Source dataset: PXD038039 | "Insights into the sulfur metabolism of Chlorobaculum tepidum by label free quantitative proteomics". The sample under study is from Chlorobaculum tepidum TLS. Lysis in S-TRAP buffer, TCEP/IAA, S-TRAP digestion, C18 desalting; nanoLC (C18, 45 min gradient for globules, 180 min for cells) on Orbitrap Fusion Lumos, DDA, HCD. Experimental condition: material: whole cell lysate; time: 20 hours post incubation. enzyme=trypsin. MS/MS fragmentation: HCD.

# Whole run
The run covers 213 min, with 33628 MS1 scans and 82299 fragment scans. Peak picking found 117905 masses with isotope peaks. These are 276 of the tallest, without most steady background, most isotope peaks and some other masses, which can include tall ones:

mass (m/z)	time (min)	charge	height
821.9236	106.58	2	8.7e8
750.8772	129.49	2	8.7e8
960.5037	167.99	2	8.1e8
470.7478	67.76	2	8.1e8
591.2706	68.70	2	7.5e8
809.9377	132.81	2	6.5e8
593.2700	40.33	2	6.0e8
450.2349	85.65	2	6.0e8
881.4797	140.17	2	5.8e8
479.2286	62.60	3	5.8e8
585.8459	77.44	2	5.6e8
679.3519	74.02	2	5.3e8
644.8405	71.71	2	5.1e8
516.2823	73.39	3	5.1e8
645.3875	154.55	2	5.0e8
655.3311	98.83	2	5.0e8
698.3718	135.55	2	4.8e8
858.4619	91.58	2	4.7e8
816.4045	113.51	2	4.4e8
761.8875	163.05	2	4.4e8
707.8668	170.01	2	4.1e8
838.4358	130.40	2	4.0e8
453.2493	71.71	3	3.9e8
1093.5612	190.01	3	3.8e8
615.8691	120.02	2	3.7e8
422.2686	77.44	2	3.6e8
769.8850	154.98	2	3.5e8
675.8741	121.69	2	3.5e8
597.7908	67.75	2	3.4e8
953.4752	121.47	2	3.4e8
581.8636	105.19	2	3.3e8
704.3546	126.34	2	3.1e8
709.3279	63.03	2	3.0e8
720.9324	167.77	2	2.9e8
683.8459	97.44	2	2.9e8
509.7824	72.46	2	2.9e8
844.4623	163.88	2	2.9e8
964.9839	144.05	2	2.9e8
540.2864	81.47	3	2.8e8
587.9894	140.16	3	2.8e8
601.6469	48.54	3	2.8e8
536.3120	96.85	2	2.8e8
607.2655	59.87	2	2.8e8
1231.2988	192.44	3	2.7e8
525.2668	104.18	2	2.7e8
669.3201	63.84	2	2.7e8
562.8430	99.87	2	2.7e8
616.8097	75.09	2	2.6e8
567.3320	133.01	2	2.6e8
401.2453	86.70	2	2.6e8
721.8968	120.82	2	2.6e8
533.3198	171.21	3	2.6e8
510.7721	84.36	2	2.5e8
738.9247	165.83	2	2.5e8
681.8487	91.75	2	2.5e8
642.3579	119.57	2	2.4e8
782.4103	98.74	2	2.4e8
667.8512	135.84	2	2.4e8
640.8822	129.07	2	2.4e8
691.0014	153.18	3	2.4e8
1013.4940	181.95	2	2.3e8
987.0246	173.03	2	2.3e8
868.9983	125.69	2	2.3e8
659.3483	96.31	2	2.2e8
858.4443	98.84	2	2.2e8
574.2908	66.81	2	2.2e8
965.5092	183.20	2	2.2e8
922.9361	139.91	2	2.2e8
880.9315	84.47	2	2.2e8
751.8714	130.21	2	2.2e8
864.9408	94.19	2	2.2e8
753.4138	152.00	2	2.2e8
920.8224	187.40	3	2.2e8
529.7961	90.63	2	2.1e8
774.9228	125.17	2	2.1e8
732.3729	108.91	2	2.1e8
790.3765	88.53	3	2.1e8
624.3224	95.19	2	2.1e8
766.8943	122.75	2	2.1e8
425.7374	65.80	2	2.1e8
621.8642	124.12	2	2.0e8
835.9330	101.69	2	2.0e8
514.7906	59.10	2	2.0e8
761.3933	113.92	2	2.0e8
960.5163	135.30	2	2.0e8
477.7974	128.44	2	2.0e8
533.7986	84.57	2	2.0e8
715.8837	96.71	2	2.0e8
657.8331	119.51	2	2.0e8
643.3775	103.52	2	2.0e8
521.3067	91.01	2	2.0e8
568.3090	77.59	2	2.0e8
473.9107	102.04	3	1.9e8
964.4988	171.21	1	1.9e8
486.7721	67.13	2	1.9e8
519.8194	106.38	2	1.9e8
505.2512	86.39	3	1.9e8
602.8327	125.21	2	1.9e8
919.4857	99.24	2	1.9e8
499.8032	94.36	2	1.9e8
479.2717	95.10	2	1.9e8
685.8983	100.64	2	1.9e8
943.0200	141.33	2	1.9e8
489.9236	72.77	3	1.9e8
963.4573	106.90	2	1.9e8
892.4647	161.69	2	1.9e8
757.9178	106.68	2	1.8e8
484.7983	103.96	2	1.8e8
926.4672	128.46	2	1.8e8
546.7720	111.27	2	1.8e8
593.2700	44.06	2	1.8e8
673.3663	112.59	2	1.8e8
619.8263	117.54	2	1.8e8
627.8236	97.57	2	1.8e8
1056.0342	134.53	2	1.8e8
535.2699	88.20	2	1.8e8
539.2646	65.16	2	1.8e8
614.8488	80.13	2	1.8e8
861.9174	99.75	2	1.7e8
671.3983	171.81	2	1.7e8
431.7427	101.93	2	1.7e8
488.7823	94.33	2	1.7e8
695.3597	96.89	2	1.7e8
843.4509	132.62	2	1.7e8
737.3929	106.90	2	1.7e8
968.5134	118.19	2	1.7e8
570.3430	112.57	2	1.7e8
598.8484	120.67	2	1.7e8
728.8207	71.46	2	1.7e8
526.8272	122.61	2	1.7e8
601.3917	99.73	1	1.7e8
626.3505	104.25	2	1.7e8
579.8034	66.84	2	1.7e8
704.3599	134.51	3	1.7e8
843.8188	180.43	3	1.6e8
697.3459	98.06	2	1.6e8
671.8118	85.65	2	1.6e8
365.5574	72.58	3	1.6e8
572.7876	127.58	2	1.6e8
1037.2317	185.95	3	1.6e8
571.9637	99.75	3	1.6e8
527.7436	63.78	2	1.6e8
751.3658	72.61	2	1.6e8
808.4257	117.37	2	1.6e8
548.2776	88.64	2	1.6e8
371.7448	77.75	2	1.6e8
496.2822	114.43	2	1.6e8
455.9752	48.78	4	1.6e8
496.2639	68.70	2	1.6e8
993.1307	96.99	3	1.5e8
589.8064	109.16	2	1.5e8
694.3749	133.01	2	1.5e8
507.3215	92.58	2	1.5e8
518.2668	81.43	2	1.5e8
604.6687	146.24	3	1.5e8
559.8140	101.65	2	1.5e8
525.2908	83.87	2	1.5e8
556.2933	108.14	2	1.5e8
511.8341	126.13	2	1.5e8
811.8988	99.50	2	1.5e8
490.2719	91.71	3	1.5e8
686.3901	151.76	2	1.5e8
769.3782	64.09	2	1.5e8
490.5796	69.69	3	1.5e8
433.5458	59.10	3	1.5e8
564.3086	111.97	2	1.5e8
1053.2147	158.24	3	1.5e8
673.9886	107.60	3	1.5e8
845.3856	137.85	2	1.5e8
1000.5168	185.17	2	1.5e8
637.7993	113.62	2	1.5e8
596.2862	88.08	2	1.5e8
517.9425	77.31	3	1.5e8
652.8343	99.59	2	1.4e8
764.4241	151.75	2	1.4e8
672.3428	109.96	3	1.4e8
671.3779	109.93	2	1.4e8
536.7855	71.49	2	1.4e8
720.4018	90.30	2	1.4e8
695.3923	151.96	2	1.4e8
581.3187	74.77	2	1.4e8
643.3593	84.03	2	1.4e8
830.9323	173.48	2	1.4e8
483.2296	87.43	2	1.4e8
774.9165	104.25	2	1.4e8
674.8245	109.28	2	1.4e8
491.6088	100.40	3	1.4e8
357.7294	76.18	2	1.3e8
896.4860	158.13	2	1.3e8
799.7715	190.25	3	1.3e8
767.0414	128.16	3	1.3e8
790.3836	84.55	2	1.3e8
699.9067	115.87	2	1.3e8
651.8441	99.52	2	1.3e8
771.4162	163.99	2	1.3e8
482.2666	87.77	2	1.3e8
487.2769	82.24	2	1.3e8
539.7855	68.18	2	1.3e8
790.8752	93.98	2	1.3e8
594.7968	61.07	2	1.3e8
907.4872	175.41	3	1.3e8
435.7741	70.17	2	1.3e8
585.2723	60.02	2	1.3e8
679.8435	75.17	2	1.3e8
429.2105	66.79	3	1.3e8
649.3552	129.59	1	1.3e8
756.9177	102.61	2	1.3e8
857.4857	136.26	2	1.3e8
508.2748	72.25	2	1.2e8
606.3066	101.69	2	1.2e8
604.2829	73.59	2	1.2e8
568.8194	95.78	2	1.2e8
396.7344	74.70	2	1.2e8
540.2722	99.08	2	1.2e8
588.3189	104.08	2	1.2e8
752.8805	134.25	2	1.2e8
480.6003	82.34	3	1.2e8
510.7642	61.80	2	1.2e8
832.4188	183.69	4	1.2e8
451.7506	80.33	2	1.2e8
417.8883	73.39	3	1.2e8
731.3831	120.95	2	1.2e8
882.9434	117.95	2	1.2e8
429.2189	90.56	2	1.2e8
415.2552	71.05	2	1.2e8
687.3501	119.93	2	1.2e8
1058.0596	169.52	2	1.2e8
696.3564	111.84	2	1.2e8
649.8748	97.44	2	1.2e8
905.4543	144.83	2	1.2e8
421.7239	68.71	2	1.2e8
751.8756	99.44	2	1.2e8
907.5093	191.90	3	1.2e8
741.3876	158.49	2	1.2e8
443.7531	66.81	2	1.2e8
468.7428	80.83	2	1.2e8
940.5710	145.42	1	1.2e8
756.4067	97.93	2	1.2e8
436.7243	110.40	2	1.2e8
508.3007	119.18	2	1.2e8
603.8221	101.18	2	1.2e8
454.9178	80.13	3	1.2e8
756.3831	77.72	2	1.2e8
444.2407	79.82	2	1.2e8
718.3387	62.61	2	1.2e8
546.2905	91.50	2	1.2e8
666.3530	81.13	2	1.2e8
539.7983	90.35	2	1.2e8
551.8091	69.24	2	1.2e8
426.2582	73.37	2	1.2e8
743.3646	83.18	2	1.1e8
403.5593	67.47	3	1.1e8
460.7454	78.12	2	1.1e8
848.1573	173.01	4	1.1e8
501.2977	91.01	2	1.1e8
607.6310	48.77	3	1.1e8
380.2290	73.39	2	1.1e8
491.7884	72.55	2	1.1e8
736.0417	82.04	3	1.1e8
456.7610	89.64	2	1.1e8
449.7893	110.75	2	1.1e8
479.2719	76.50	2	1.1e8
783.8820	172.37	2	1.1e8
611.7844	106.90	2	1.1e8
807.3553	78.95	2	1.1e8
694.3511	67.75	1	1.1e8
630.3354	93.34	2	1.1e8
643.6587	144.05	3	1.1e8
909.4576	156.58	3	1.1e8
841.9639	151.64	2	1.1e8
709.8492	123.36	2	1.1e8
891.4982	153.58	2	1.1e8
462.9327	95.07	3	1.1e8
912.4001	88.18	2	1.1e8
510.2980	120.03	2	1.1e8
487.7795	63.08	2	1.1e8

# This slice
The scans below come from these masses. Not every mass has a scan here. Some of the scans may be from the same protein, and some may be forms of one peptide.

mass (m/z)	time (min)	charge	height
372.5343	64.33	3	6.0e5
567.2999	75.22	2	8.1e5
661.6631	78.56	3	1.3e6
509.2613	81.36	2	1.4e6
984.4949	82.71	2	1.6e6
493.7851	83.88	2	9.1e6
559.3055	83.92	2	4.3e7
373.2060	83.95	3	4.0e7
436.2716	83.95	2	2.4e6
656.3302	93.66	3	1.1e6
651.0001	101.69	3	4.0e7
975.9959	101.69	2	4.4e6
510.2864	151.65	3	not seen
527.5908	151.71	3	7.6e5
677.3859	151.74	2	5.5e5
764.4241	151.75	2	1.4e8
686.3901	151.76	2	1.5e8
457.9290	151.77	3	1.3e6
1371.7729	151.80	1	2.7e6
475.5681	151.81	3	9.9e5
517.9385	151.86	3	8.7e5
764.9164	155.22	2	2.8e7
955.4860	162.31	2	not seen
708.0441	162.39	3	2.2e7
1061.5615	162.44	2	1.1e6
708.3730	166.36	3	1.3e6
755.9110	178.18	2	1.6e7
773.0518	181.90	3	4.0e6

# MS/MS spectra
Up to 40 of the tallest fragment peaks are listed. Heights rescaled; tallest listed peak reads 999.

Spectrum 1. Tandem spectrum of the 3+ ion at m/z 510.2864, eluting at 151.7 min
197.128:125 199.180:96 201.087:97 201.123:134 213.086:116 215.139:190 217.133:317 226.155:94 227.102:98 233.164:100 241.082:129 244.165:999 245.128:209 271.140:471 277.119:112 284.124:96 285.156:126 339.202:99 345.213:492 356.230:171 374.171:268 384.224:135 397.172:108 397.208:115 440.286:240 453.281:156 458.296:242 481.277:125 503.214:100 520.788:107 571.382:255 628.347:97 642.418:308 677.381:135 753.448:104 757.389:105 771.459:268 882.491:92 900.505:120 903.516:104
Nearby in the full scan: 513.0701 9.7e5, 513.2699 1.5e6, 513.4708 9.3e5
What each peak is: y2 +PK 244.165 | y3 +T 345.213 | y4 +L 458.296 | y5 +L 571.382 | y6 +A 642.418 | y7 +E 771.459 | y8 +E 900.505 | b3 +VNG 271.140 | b4 +L 384.224 | b5 +P 481.277 | b6 +F 628.347 | b7 +E 757.389 | y2-H2O 226.155 | y4-H2O 440.286 | y7-H2O 753.448 | y8-H2O 882.491 | a4 356.230 | a5 453.281 | LT-H2O internal 197.128 | EA internal 201.087 | LT internal 215.139 | PF-CO internal 217.133 | PF internal 245.128 | FE internal 277.119 | NGL internal 285.156 | PFE internal 374.171 | PFEE internal 503.214
Top candidate: VNGLPFEEALLTPK picked at isotope +1 [confident]

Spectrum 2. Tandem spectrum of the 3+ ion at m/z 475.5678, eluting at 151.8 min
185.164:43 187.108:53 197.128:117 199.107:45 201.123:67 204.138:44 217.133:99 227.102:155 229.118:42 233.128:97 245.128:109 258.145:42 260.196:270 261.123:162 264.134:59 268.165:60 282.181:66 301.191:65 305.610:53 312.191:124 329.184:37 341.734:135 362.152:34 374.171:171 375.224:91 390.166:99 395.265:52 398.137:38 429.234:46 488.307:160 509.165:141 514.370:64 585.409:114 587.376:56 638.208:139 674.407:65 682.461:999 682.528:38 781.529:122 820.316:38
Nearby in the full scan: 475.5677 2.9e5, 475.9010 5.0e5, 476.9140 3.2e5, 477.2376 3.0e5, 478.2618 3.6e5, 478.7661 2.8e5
What each peak is: y2 +LK 260.196 | y3 +D 375.224 | y4 +L 488.307 | y5 +V 587.376 | y6 +S 674.407 | EISV internal 429.234
Top candidate: GLVGEEISVLDLK with an iron(III) ion in place of three protons (+52.911 Da); the site is not settled [probable]

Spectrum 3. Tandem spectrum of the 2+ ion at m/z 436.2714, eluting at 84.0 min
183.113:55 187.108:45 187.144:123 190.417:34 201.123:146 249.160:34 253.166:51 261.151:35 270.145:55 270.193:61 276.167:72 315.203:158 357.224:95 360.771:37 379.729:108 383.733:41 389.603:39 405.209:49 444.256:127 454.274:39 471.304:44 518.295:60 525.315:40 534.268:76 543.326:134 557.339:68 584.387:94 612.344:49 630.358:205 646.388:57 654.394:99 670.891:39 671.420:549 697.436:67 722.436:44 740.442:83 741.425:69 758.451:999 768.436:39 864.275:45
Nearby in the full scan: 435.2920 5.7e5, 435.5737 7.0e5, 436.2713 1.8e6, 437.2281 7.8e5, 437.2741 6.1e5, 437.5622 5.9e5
What each peak is: y3 +PAK 315.203 | y4 +R 471.304 | y5 +L 584.387 | y6 +S 671.420 | y7 +S 758.451 | y7(2+) 379.729 | b2 +LS 201.123 | b5 +SLR 557.339 | b6 +P 654.394 | y4-NH3 454.274 | y7-H2O 740.442 | y7-NH3 741.425 | b2-H2O 183.113 | b3-H2O 270.145 | LR internal 270.193 | SLR internal 357.224 | SSLR internal 444.256
Top candidate: LSSLRPAK [confident]

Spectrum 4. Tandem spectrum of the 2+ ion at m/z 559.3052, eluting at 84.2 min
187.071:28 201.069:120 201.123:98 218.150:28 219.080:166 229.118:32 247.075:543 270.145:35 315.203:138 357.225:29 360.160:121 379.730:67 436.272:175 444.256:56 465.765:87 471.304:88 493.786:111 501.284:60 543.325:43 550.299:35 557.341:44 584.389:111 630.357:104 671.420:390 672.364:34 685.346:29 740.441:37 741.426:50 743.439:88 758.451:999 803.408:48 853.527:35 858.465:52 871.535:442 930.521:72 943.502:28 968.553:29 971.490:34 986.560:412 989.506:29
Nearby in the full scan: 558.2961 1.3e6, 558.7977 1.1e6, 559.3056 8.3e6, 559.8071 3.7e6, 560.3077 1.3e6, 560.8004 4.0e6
Relative to scan 3, the neutral mass is about 246.07 Da heavier. The two peak together, so the shorter may have broken off the longer in the ion source. Recurring here: scan 3's y3, y4, y5, y6, y7 and y7(2+). Shifted by that mass: that scan's b5 to 803.408 (b7 here).
What each peak is: y2 +AK 218.150 | y3 +P 315.203 | y4 +R 471.304 | y5 +L 584.389 | y6 +S 671.420 | y7 +S 758.451 | y7(2+) 379.730 | y8 +L 871.535 | y8(2+) 436.272 | y9 +D 986.560 | y9(2+) 493.786 | b2 +MD 247.075 | b3 +L 360.160 | b7 803.408 | b9 +PA 971.490 | y2-NH3 201.123 | y7-H2O 740.441 | y7-NH3 741.426 | y8-H2O 853.527 | y9-H2O 968.553 | a2 219.080 | a9 943.502 | parent-H2O(2+) 550.299 | DL internal 229.118 | SLR internal 357.225 | SSLR internal 444.256
Top candidate: MDLSSLRPAK [confident]

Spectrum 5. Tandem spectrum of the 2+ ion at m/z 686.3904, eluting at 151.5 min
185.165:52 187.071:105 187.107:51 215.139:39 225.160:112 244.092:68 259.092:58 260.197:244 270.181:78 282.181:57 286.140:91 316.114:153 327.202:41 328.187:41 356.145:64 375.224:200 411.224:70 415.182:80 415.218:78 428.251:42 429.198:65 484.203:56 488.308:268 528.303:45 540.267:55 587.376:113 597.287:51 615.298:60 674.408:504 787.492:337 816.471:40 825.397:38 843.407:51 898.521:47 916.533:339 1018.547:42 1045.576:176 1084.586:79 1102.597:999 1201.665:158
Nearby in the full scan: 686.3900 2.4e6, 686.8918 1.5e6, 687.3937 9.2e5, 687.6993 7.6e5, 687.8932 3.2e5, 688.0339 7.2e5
Compared with scan 2, this peptide measures about 52.92 Da lighter. Recurring here: scan 2's y2, y3, y4, y5 and y6.
What each peak is: y2 +LK 260.197 | y3 +D 375.224 | y4 +L 488.308 | y5 +V 587.376 | y6 +S 674.408 | y7 +I 787.492 | y8 +E 916.533 | y9 +E 1045.576 | y10 +G 1102.597 | y11 +V 1201.665 | b3 +GLV 270.181 | b4 +G 327.202 | y8-H2O 898.521 | y10-H2O 1084.586 | GE internal 187.071 | SV internal 187.107 | EE internal 259.092 | VGE internal 286.140 | GEE internal 316.114 | VLD internal 328.187 | VGEE internal 415.182 | SVLD internal 415.218 | GEEI internal 429.198
Top candidate: GLVGEEISVLDLK [confident]

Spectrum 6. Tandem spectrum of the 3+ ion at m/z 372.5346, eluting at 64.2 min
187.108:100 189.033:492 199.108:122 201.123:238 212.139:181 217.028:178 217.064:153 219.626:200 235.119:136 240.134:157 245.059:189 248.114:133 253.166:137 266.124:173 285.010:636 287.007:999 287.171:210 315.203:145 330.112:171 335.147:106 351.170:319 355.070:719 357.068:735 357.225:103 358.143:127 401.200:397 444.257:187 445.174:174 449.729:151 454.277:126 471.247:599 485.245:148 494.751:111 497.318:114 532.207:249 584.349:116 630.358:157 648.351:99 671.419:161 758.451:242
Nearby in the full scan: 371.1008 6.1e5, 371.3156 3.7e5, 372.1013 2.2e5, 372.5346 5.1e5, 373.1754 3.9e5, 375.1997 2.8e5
Compared with scan 4, the neutral mass is about 2.01 Da lighter. Shared peaks include that scan's y3, y6 and y7. Moved by the same mass: scan 4's b2 to 245.059, b3 to 358.143.
What each peak is: y3 +PAK 315.203 | y6 +SLR 671.419 | y7 +S 758.451 | b2 +M(+15.99)D(-18.01) 245.059 | b3 +L 358.143 | b4 +S 445.174 | b5 +S 532.207 | b7(2+) +LR 401.200 | b8(2+) +P 449.729 | b9(2+) +A 485.245 | y2-NH3 201.123 | y4-NH3 454.277 | a2 217.064 | SLR internal 357.225 | SSLR internal 444.257
Top candidate: M(+15.99)D(-18.01)LSSLRPAK [probable]

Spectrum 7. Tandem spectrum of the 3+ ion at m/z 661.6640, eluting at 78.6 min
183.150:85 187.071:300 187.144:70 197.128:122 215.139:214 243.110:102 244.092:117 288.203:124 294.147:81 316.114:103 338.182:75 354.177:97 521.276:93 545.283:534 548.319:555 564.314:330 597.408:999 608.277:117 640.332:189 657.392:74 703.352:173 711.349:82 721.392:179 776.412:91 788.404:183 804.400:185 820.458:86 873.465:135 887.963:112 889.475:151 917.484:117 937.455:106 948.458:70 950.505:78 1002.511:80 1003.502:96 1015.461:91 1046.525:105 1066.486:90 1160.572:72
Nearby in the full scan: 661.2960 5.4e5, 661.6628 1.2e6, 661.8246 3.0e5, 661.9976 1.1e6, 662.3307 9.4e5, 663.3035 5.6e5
What each peak is: none made
Top candidate: unidentified

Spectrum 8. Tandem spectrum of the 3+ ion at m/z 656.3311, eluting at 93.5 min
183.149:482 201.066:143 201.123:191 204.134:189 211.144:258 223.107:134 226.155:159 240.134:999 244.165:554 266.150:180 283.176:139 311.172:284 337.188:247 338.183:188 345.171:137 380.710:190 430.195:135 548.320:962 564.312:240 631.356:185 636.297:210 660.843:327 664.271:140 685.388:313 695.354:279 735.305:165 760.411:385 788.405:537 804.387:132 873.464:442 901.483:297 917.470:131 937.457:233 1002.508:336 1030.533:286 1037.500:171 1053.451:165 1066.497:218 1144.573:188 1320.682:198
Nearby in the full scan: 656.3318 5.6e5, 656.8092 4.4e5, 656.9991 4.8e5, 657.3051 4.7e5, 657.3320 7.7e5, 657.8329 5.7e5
What each peak is: y2 +YR 338.183 | y4 +PI 548.320 | y5 +M(+15.99) 695.354 | y8 +GGQ 937.457 | y9 +E 1066.497 | b6(2+) 345.171 | b7 +V 788.405 | b8 +I 901.483 | b9 +E 1030.533 | b11 +GG 1144.573 | y4-NH3(2+) 266.150 | y5-CH4SO 631.356 | a7 760.411
Top candidate: SGYQRPVIEGGQM(+15.99)PIYR [confident]

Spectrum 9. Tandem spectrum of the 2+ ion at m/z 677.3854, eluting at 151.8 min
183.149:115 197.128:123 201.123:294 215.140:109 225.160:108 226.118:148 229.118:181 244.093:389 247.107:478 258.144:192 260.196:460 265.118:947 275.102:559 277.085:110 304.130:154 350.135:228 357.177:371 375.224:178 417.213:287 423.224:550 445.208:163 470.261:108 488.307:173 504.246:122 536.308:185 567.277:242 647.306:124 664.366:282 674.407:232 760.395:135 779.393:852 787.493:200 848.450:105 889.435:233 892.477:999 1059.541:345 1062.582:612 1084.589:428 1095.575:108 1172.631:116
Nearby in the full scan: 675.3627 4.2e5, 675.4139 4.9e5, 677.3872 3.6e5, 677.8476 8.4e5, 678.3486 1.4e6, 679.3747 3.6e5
Compared with scan 5, the neutral mass is about 18.01 Da lighter. The peaks in common include scan 5's y2, y3, y4, y6 and y7. Moved by the same mass: scan 5's y10 to 1084.589.
What each peak is: y2 +LK 260.196 | y3 +D 375.224 | y4 +L 488.307 | y6 +SV 674.407 | y7 +I 787.493 | y10 +GEE(-18.01) 1084.589 | b6 567.277 | b9-H2O 848.450
Top candidate: GLVGEE(-18.01)ISVLDLK [possible]; alternatively GLVGE(-18.01)EISVLDLK [possible]
The doubt is over which residue is modified.

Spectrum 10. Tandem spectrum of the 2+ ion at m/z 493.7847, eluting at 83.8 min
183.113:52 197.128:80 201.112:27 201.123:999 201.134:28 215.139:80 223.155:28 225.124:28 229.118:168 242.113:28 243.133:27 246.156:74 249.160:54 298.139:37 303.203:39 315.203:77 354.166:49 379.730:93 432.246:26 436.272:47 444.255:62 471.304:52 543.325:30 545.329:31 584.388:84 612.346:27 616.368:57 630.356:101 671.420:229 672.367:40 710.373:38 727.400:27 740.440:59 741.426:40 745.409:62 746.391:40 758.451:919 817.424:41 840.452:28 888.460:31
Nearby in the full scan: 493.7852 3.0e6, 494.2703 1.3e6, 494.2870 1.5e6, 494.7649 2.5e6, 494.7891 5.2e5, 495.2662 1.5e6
Against scan 3, the neutral mass is about 115.03 Da heavier. The peaks in common include scan 3's y3, y4, y5, y6, y7 and y7(2+). Moved by the same mass: scan 3's b5 to 672.367 (b6 here).
What each peak is: y3 +PAK 315.203 | y4 +R 471.304 | y5 +L 584.388 | y6 +S 671.420 | y7 +S 758.451 | y7(2+) 379.730 | y8(2+) +L 436.272 | b2 +DL 229.118 | b6 672.367 | b8 +PA 840.452 | y7-H2O 740.440 | y7-NH3 741.426 | b3-H2O 298.139 | a2 201.123 | SSLR internal 444.255
Top candidate: DLSSLRPAK [confident]
Likely interfering peptide: ELEALEGVK [z=2] - b2 243.133 | y3 303.203 | y4 432.246 | y5 545.329 | y6 616.368 | y7 745.409

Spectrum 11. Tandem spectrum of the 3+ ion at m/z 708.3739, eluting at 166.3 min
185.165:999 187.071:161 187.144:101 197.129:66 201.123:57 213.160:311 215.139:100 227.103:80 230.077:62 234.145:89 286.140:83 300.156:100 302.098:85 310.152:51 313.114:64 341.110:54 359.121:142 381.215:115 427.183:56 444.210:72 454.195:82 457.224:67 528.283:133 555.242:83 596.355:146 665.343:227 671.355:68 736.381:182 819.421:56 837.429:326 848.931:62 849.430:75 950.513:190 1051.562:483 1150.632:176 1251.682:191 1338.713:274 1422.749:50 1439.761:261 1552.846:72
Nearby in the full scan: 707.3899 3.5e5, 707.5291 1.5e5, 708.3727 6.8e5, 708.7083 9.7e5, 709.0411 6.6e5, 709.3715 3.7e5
What each peak is: y2 +SK 234.145 | y3 +F 381.215 | y4 +F 528.283 | y5 +H 665.343 | y6 +A 736.381 | y7 +T 837.429 | y8 +I 950.513 | y9 +T 1051.562 | y10 +V 1150.632 | y11 +T 1251.682 | y12 +S 1338.713 | y13 +T 1439.761 | y14 +L 1552.846 | b2 +VL 213.160 | y7-H2O 819.421 | a2 185.165 | GE internal 187.071 | LT-CO internal 187.144 | LT-H2O internal 197.129 | TV internal 201.123 | LT internal 215.139 | GN(+0.98)G internal 230.077 | LGN(+0.98) internal 286.140 | GEL internal 300.156 | N(+0.98)GE internal 302.098 | TAH internal 310.152 | GN(+0.98)GE internal 359.121 | TAHF internal 457.224
Top candidate: VLGN(+0.98)GELTSTVTITAHFFSK [probable]

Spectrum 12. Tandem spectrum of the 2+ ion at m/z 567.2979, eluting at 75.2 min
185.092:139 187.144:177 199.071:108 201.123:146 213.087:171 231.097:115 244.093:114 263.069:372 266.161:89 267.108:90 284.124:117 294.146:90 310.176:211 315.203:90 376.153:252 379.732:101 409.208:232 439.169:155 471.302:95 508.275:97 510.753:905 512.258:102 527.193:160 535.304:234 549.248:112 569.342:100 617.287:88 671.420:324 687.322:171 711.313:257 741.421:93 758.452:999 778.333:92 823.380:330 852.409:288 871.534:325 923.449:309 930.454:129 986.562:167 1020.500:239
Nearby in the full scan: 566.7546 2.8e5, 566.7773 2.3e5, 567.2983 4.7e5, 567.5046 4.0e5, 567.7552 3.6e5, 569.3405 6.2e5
Compared with scan 4, this peptide measures about 15.99 Da heavier. Shared peaks include scan 4's y3, y4, y6, y7, y7(2+), y8 and y9. Moved by the same mass: that scan's b3 to 376.153.
What each peak is: y3 +PAK 315.203 | y4 +R 471.302 | y6 +SL 671.420 | y7 +S 758.452 | y7(2+) 379.732 | y8 +L 871.534 | y9 +D 986.562 | b2 +M(+15.99)D 263.069 | b3 +L 376.153 | y2-NH3 201.123 | y7-NH3 741.421 | b2-CH4SO 199.071 | parent-CH4SO(2+) 535.304
Top candidate: M(+15.99)DLSSLRPAK [probable]

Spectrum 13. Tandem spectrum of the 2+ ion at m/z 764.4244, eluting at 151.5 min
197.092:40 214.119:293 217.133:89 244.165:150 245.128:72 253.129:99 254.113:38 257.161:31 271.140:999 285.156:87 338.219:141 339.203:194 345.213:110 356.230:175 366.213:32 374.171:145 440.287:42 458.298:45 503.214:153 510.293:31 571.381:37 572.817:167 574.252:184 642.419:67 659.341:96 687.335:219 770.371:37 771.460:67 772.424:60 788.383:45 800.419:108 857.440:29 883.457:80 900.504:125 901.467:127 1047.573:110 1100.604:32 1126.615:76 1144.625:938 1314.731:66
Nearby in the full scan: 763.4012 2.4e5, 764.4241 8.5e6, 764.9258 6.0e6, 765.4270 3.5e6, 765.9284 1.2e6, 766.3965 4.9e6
What each peak is: y2 +PK 244.165 | y3 +T 345.213 | y4 +L 458.298 | y5 +L 571.381 | y6 +A 642.419 | y7 +E 771.460 | y8 +E 900.504 | y9 +F 1047.573 | y10 +P 1144.625 | y10(2+) 572.817 | y12 +GL 1314.731 | b2 +VN 214.119 | b3 +G 271.140 | y4-H2O 440.287 | y10-H2O 1126.615 | b2-NH3 197.092 | b3-H2O 253.129 | b3-NH3 254.113 | b4-H2O 366.213 | PF-CO internal 217.133 | PF internal 245.128 | NGL internal 285.156 | PFE internal 374.171 | PFEE internal 503.214 | PFEEA internal 574.252 | PFEEAL internal 687.335
Top candidate: VNGLPFEEALLTPK [confident]

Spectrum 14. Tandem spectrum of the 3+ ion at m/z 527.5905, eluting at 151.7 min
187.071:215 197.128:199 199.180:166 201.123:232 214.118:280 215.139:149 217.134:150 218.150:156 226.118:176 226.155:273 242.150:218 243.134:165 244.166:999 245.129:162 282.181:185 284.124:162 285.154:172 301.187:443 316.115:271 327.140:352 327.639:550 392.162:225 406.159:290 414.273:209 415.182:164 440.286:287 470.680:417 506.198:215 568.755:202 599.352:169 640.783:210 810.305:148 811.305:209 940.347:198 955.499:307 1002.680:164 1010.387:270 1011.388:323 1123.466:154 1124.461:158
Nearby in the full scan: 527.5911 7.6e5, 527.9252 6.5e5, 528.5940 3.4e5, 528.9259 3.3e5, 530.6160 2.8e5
What each peak is: y2 +PK 244.166 | b2 +VN 214.118 | b7 810.305 | b9 +EA 1010.387 | b10 +L 1123.466 | y2-H2O 226.155 | y4-H2O 440.286 | NGL internal 285.154 | b9 M+1 1011.388 | b10 M+1 1124.461
Top candidate: VNGLPFEEALLTPK, carrying an iron(III) ion in place of three protons (+52.911 Da) at an undetermined site [unlikely]

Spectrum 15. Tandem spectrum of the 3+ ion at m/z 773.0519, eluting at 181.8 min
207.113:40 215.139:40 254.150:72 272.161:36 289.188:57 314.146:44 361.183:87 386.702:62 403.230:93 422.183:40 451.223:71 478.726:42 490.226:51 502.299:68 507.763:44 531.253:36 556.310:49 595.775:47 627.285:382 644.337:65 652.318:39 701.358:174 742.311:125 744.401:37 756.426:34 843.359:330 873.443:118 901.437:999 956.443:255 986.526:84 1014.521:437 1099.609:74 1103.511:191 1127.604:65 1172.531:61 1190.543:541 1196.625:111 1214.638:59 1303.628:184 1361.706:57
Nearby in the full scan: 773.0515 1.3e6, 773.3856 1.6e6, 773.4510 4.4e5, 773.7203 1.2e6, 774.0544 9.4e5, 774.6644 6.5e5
What each peak is: y11 1190.543 | y11(2+) 595.775 | y12 +L 1303.628 | y12(2+) 652.318 | y11-H2O 1172.531
Top candidate: (+42.01)-LDKQRM(+15.99)AILNTQGADSQVDR [possible]; alternatively VQMEQDVLLQNNM(+15.99)LAERNR [unlikely]
The evidence is split between these peptides.

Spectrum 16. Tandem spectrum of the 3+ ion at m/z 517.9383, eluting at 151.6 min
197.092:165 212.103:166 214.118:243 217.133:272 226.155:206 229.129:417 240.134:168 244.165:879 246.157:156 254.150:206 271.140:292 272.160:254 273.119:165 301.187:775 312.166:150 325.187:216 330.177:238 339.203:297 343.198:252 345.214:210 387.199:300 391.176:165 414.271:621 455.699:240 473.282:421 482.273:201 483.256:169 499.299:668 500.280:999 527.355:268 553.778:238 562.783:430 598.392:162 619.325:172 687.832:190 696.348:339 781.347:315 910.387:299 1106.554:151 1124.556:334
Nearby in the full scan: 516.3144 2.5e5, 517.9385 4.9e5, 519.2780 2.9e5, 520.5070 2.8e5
What each peak is: y2 +PK 244.165 | y3 +T 345.214 | b2 +VN 214.118 | b3 +G 271.140 | b7 781.347 | b8 +E 910.387 | y2-H2O 226.155 | b2-NH3 197.092
Top candidate: VNGLPFEEALLTPK + an aluminium ion in place of three protons (+23.958 Da) (site open) [possible]

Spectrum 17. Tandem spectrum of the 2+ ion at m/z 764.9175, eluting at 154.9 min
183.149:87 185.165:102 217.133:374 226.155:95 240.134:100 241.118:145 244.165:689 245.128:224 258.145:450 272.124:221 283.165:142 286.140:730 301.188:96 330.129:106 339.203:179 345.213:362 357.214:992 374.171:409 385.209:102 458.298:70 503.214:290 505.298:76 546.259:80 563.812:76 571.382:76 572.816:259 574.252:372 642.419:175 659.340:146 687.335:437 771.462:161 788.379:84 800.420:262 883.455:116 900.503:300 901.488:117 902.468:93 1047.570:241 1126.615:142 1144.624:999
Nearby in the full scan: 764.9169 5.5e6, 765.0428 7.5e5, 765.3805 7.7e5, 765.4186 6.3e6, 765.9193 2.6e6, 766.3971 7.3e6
Compared with scan 13, the neutral mass is about 0.99 Da heavier. The peaks in common include that scan's y4, y5, y6, y7, y8, y9, y10 and y10(2+). Shifted by that mass: scan 13's b3 to 272.124.
What each peak is: y2 +PK 244.165 | y3 +T 345.213 | y4 +L 458.298 | y5 +L 571.382 | y6 +A 642.419 | y7 +E 771.462 | y8 +E 900.503 | y9 +F 1047.570 | y10 +P 1144.624 | y10(2+) 572.816 | b3 +VN(+0.98)G 272.124 | b4 +L 385.209 | y2-H2O 226.155 | y10-H2O 1126.615 | y10-H2O(2+) 563.812 | a4 357.214 | N(+0.98)GL internal 286.140 | EEA internal 330.129 | PFE internal 374.171 | PFEE internal 503.214 | PFEEA internal 574.252 | PFEEAL internal 687.335
Top candidate: VN(+0.98)GLPFEEALLTPK [confident]

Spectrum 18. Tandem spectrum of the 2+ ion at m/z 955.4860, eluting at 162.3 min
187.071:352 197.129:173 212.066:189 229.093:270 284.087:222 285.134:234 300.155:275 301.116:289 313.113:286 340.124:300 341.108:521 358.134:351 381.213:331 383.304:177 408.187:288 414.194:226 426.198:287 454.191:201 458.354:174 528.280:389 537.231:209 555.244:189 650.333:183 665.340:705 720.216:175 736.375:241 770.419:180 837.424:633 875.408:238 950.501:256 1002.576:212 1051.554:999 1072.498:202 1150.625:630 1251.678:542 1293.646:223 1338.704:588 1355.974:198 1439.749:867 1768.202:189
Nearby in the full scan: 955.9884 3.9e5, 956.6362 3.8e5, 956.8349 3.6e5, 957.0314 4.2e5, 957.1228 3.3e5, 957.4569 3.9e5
Compared with scan 11, this peptide measures about 213.14 Da lighter. The peaks in common include scan 11's y6, y7, y8, y9, y10, y11, y12 and y13.
What each peak is: y3 +FSK 381.213 | y4 +F 528.280 | y5 +H 665.340 | y6 +A 736.375 | y7 +T 837.424 | y8 +I 950.501 | y9 +T 1051.554 | y10 +V 1150.625 | y11 +T 1251.678 | y12 +S 1338.704 | y13 +T 1439.749 | b3 +GNG 229.093 | b4 +E 358.134 | b3-NH3 212.066 | b4-H2O 340.124 | b4-NH3 341.108 | b5-NH3 454.191 | b6-NH3 555.244 | GE internal 187.071 | HF internal 285.134 | GEL internal 300.155 | NGE internal 301.116
Top candidate: GNGELTSTVTITAHFFSK [confident]

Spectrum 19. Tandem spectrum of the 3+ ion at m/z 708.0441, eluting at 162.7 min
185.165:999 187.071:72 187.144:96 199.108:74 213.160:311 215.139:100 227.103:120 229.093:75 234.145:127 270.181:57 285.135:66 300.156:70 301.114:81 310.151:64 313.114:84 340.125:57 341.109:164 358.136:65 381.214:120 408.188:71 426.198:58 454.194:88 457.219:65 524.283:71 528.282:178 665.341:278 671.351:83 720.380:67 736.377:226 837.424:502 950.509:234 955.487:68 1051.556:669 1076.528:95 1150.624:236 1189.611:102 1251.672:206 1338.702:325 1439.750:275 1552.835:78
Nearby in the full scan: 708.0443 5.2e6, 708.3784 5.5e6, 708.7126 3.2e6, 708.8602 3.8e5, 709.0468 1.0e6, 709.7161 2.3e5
Compared with scan 11, this peptide measures about 0.99 Da lighter. Shared peaks include scan 11's y7, y8, y9, y10, y11, y12, y13 and y14.
What each peak is: y2 +SK 234.145 | y3 +F 381.214 | y4 +F 528.282 | y5 +H 665.341 | y6 +A 736.377 | y7 +T 837.424 | y8 +I 950.509 | y9 +T 1051.556 | y10 +V 1150.624 | y11 +T 1251.672 | y12 +S 1338.702 | y13 +T 1439.750 | y13(2+) 720.380 | y14 +L 1552.835 | y18(2+) 955.487 | b2 +VL 213.160 | b3 +G 270.181 | a2 185.165 | GE internal 187.071 | LT-CO internal 187.144 | LT internal 215.139 | GNG internal 229.093 | HF internal 285.135 | GEL internal 300.156 | NGE internal 301.114 | TAH internal 310.151 | GNGE internal 358.136 | TAHF internal 457.219
Top candidate: VLGNGELTSTVTITAHFFSK [confident]

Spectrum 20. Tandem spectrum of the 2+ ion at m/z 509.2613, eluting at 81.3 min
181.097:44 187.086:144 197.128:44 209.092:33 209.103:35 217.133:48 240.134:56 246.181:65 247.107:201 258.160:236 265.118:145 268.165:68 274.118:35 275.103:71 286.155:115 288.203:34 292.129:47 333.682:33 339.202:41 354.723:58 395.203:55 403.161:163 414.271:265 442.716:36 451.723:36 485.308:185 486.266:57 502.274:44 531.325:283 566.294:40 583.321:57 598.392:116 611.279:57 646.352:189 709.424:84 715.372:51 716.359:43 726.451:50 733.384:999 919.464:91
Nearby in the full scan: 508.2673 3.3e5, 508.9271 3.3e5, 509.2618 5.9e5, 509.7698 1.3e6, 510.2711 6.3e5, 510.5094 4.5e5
What each peak is: y4 486.266 | y5 +P 583.321 | y6(2+) +T(-18.01) 333.682 | y5-NH3 566.294 | b2-H2O 187.086
Top candidate: FGFT(-18.01)PPNQK [unlikely]

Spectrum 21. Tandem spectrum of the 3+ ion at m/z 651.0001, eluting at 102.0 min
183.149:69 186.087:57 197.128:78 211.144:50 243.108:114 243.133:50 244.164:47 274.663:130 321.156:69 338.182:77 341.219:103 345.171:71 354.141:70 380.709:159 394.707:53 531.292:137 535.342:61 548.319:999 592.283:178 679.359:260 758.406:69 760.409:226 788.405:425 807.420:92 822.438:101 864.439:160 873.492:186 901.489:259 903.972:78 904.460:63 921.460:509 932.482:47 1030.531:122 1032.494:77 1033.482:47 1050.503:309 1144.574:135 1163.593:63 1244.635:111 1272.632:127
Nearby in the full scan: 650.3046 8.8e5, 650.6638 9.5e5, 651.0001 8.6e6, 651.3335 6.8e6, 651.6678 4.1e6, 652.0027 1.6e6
Relative to scan 8, the neutral mass is about 15.99 Da lighter. The peaks in common include that scan's b6(2+), b7, b8, b9, b11, y2 and y4. Shifted by that mass: scan 8's y5 to 679.359, y8 to 921.460, y9 to 1050.503.
What each peak is: y2 +YR 338.182 | y4 +PI 548.319 | y4(2+) 274.663 | y5 +M 679.359 | y6 +Q 807.420 | y7 +G 864.439 | y8 +G 921.460 | y9 +E 1050.503 | y10 +I 1163.593 | y13(2+) +RPV 758.406 | y14(2+) +Q 822.438 | y15(2+) +Y 903.972 | y16(2+) +G 932.482 | b5 592.283 | b6(2+) +P 345.171 | b7 +V 788.405 | b7(2+) 394.707 | b8 +I 901.489 | b9 +E 1030.531 | b11 +GG 1144.574 | b12 +Q 1272.632 | y2-NH3 321.156 | y4-NH3 531.292 | y9-H2O 1032.494 | y9-NH3 1033.482 | y11-H2O 1244.635 | a7 760.409 | a8 873.492 | PI-CO internal 183.149 | GQ internal 186.087 | PV internal 197.128 | PI internal 211.144 | GGQ internal 243.108 | IE internal 243.133
Top candidate: SGYQRPVIEGGQMPIYR [confident]

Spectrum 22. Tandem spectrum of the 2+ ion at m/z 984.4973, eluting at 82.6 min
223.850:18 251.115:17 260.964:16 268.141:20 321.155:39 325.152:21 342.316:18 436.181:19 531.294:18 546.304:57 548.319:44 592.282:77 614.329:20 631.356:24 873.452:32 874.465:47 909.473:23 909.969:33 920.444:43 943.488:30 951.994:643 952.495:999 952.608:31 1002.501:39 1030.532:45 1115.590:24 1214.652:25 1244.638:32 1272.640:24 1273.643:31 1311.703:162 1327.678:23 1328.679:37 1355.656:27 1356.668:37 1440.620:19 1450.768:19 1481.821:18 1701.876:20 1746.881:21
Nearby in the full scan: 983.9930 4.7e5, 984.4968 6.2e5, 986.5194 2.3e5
What each peak is: y4 548.319 | b4 436.181 | b5 +R 592.282 | b9 1030.532 | b12 +GGQ 1272.640 | y2-NH3 321.155 | y4-NH3 531.294 | y5-CH4SO 631.356 | y8-CH4SO 873.452 | y9-CH4SO 1002.501 | y10-CH4SO 1115.590 | y11-CH4SO 1214.652 | y12-CH4SO 1311.703 | a12 1244.638 | parent-CH4SO(2+) 951.994 | parent-CH4SO(2+) M+1 952.495 | b12 M+1 1273.643
Top candidate: SGYQRPVIEGGQM(+15.99)PIYR picked at isotope +1 [probable]

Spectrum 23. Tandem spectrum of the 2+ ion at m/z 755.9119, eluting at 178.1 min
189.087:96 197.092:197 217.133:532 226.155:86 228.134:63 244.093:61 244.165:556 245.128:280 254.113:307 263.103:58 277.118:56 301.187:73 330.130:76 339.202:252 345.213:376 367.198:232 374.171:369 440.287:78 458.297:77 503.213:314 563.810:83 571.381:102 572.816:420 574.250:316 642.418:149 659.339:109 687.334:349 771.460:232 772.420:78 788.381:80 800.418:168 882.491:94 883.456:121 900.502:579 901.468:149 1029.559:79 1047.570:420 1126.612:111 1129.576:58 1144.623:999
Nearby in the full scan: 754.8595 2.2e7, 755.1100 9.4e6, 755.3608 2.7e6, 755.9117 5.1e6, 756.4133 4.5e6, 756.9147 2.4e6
Compared with scan 13, this peptide measures about 17.03 Da lighter. Recurring here: that scan's y4, y5, y6, y7, y8, y9, y10 and y10(2+). Moved by the same mass: scan 13's b2 to 197.092, b3 to 254.113.
What each peak is: y2 +PK 244.165 | y3 +T 345.213 | y4 +L 458.297 | y5 +L 571.381 | y6 +A 642.418 | y7 +E 771.460 | y8 +E 900.502 | y9 +F 1047.570 | y10 +P 1144.623 | y10(2+) 572.816 | b2 +VN(-17.03) 197.092 | b3 +G 254.113 | b4 +L 367.198 | y2-H2O 226.155 | y4-H2O 440.287 | y8-H2O 882.491 | y9-H2O 1029.559 | y10-H2O 1126.612 | y10-H2O(2+) 563.810 | a4 339.202 | PF-CO internal 217.133 | PF internal 245.128 | FE internal 277.118 | EEA internal 330.130 | PFE internal 374.171 | PFEE internal 503.213 | PFEEA internal 574.250 | PFEEAL internal 687.334
Top candidate: VN(-17.03)GLPFEEALLTPK [likely]

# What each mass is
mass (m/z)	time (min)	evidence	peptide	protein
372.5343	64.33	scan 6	M(+15.99)D(-18.01)LSSLRPAK	rplO
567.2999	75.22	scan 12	M(+15.99)DLSSLRPAK	rplO
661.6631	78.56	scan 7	unknown	-
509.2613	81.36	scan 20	FGFT(-18.01)PPNQK (only a guess)	rplO, if the peptide is right
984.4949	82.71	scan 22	SGYQRPVIEGGQM(+15.99)PIYR picked at isotope +1	rplO
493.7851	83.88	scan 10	DLSSLRPAK	rplO
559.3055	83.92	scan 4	MDLSSLRPAK	rplO
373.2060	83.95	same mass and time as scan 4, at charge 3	MDLSSLRPAK	rplO
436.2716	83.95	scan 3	LSSLRPAK	rplO
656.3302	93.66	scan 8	SGYQRPVIEGGQM(+15.99)PIYR	rplO
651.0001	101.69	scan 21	SGYQRPVIEGGQMPIYR	rplO
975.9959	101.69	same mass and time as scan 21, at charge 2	SGYQRPVIEGGQMPIYR	rplO
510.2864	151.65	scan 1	VNGLPFEEALLTPK picked at isotope +1	rplO
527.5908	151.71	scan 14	VNGLPFEEALLTPK with an iron(III) ion in place of three protons (+52.911 Da) (unlocalised) (only a guess)	rplO, if the peptide is right
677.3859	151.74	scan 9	GLVGEE(-18.01)ISVLDLK (site uncertain)	rplO
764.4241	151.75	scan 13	VNGLPFEEALLTPK	rplO
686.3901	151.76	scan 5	GLVGEEISVLDLK	rplO
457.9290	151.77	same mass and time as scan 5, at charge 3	GLVGEEISVLDLK	rplO
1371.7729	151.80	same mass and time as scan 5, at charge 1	GLVGEEISVLDLK	rplO
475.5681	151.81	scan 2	GLVGEEISVLDLK plus an iron(III) ion in place of three protons (+52.911 Da), site not determined	rplO
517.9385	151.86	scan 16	VNGLPFEEALLTPK with an aluminium ion in place of three protons (+23.958 Da); the site is not settled (only a guess)	rplO, if the peptide is right
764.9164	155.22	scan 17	VN(+0.98)GLPFEEALLTPK	rplO
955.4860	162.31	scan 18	GNGELTSTVTITAHFFSK	rplO
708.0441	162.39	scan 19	VLGNGELTSTVTITAHFFSK	rplO
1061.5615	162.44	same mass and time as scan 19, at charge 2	VLGNGELTSTVTITAHFFSK	rplO
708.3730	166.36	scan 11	VLGN(+0.98)GELTSTVTITAHFFSK	rplO
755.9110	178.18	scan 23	VN(-17.03)GLPFEEALLTPK (uncertain)	rplO, if the peptide is right
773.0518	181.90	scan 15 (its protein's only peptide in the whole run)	(+42.01)-LDKQRM(+15.99)AILNTQGADSQVDR (only a guess)	Uncharacterized protein (Q8KBI4), if the peptide is right (rests on one peptide)

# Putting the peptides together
- Scans 1, 2, 3, 4, 5, 6, 8, 9, 10, 11, 12, 13, 17, 18, 19, 21 and 22: 8 peptides of Large ribosomal subunit protein uL15 (rplO, Q8KAJ0). These scans cover residues 1-10, 42-58, 88-100, 113-132 and 158-171 of its 186 residues. Scans 14, 16, 20 and 23 may belong here too.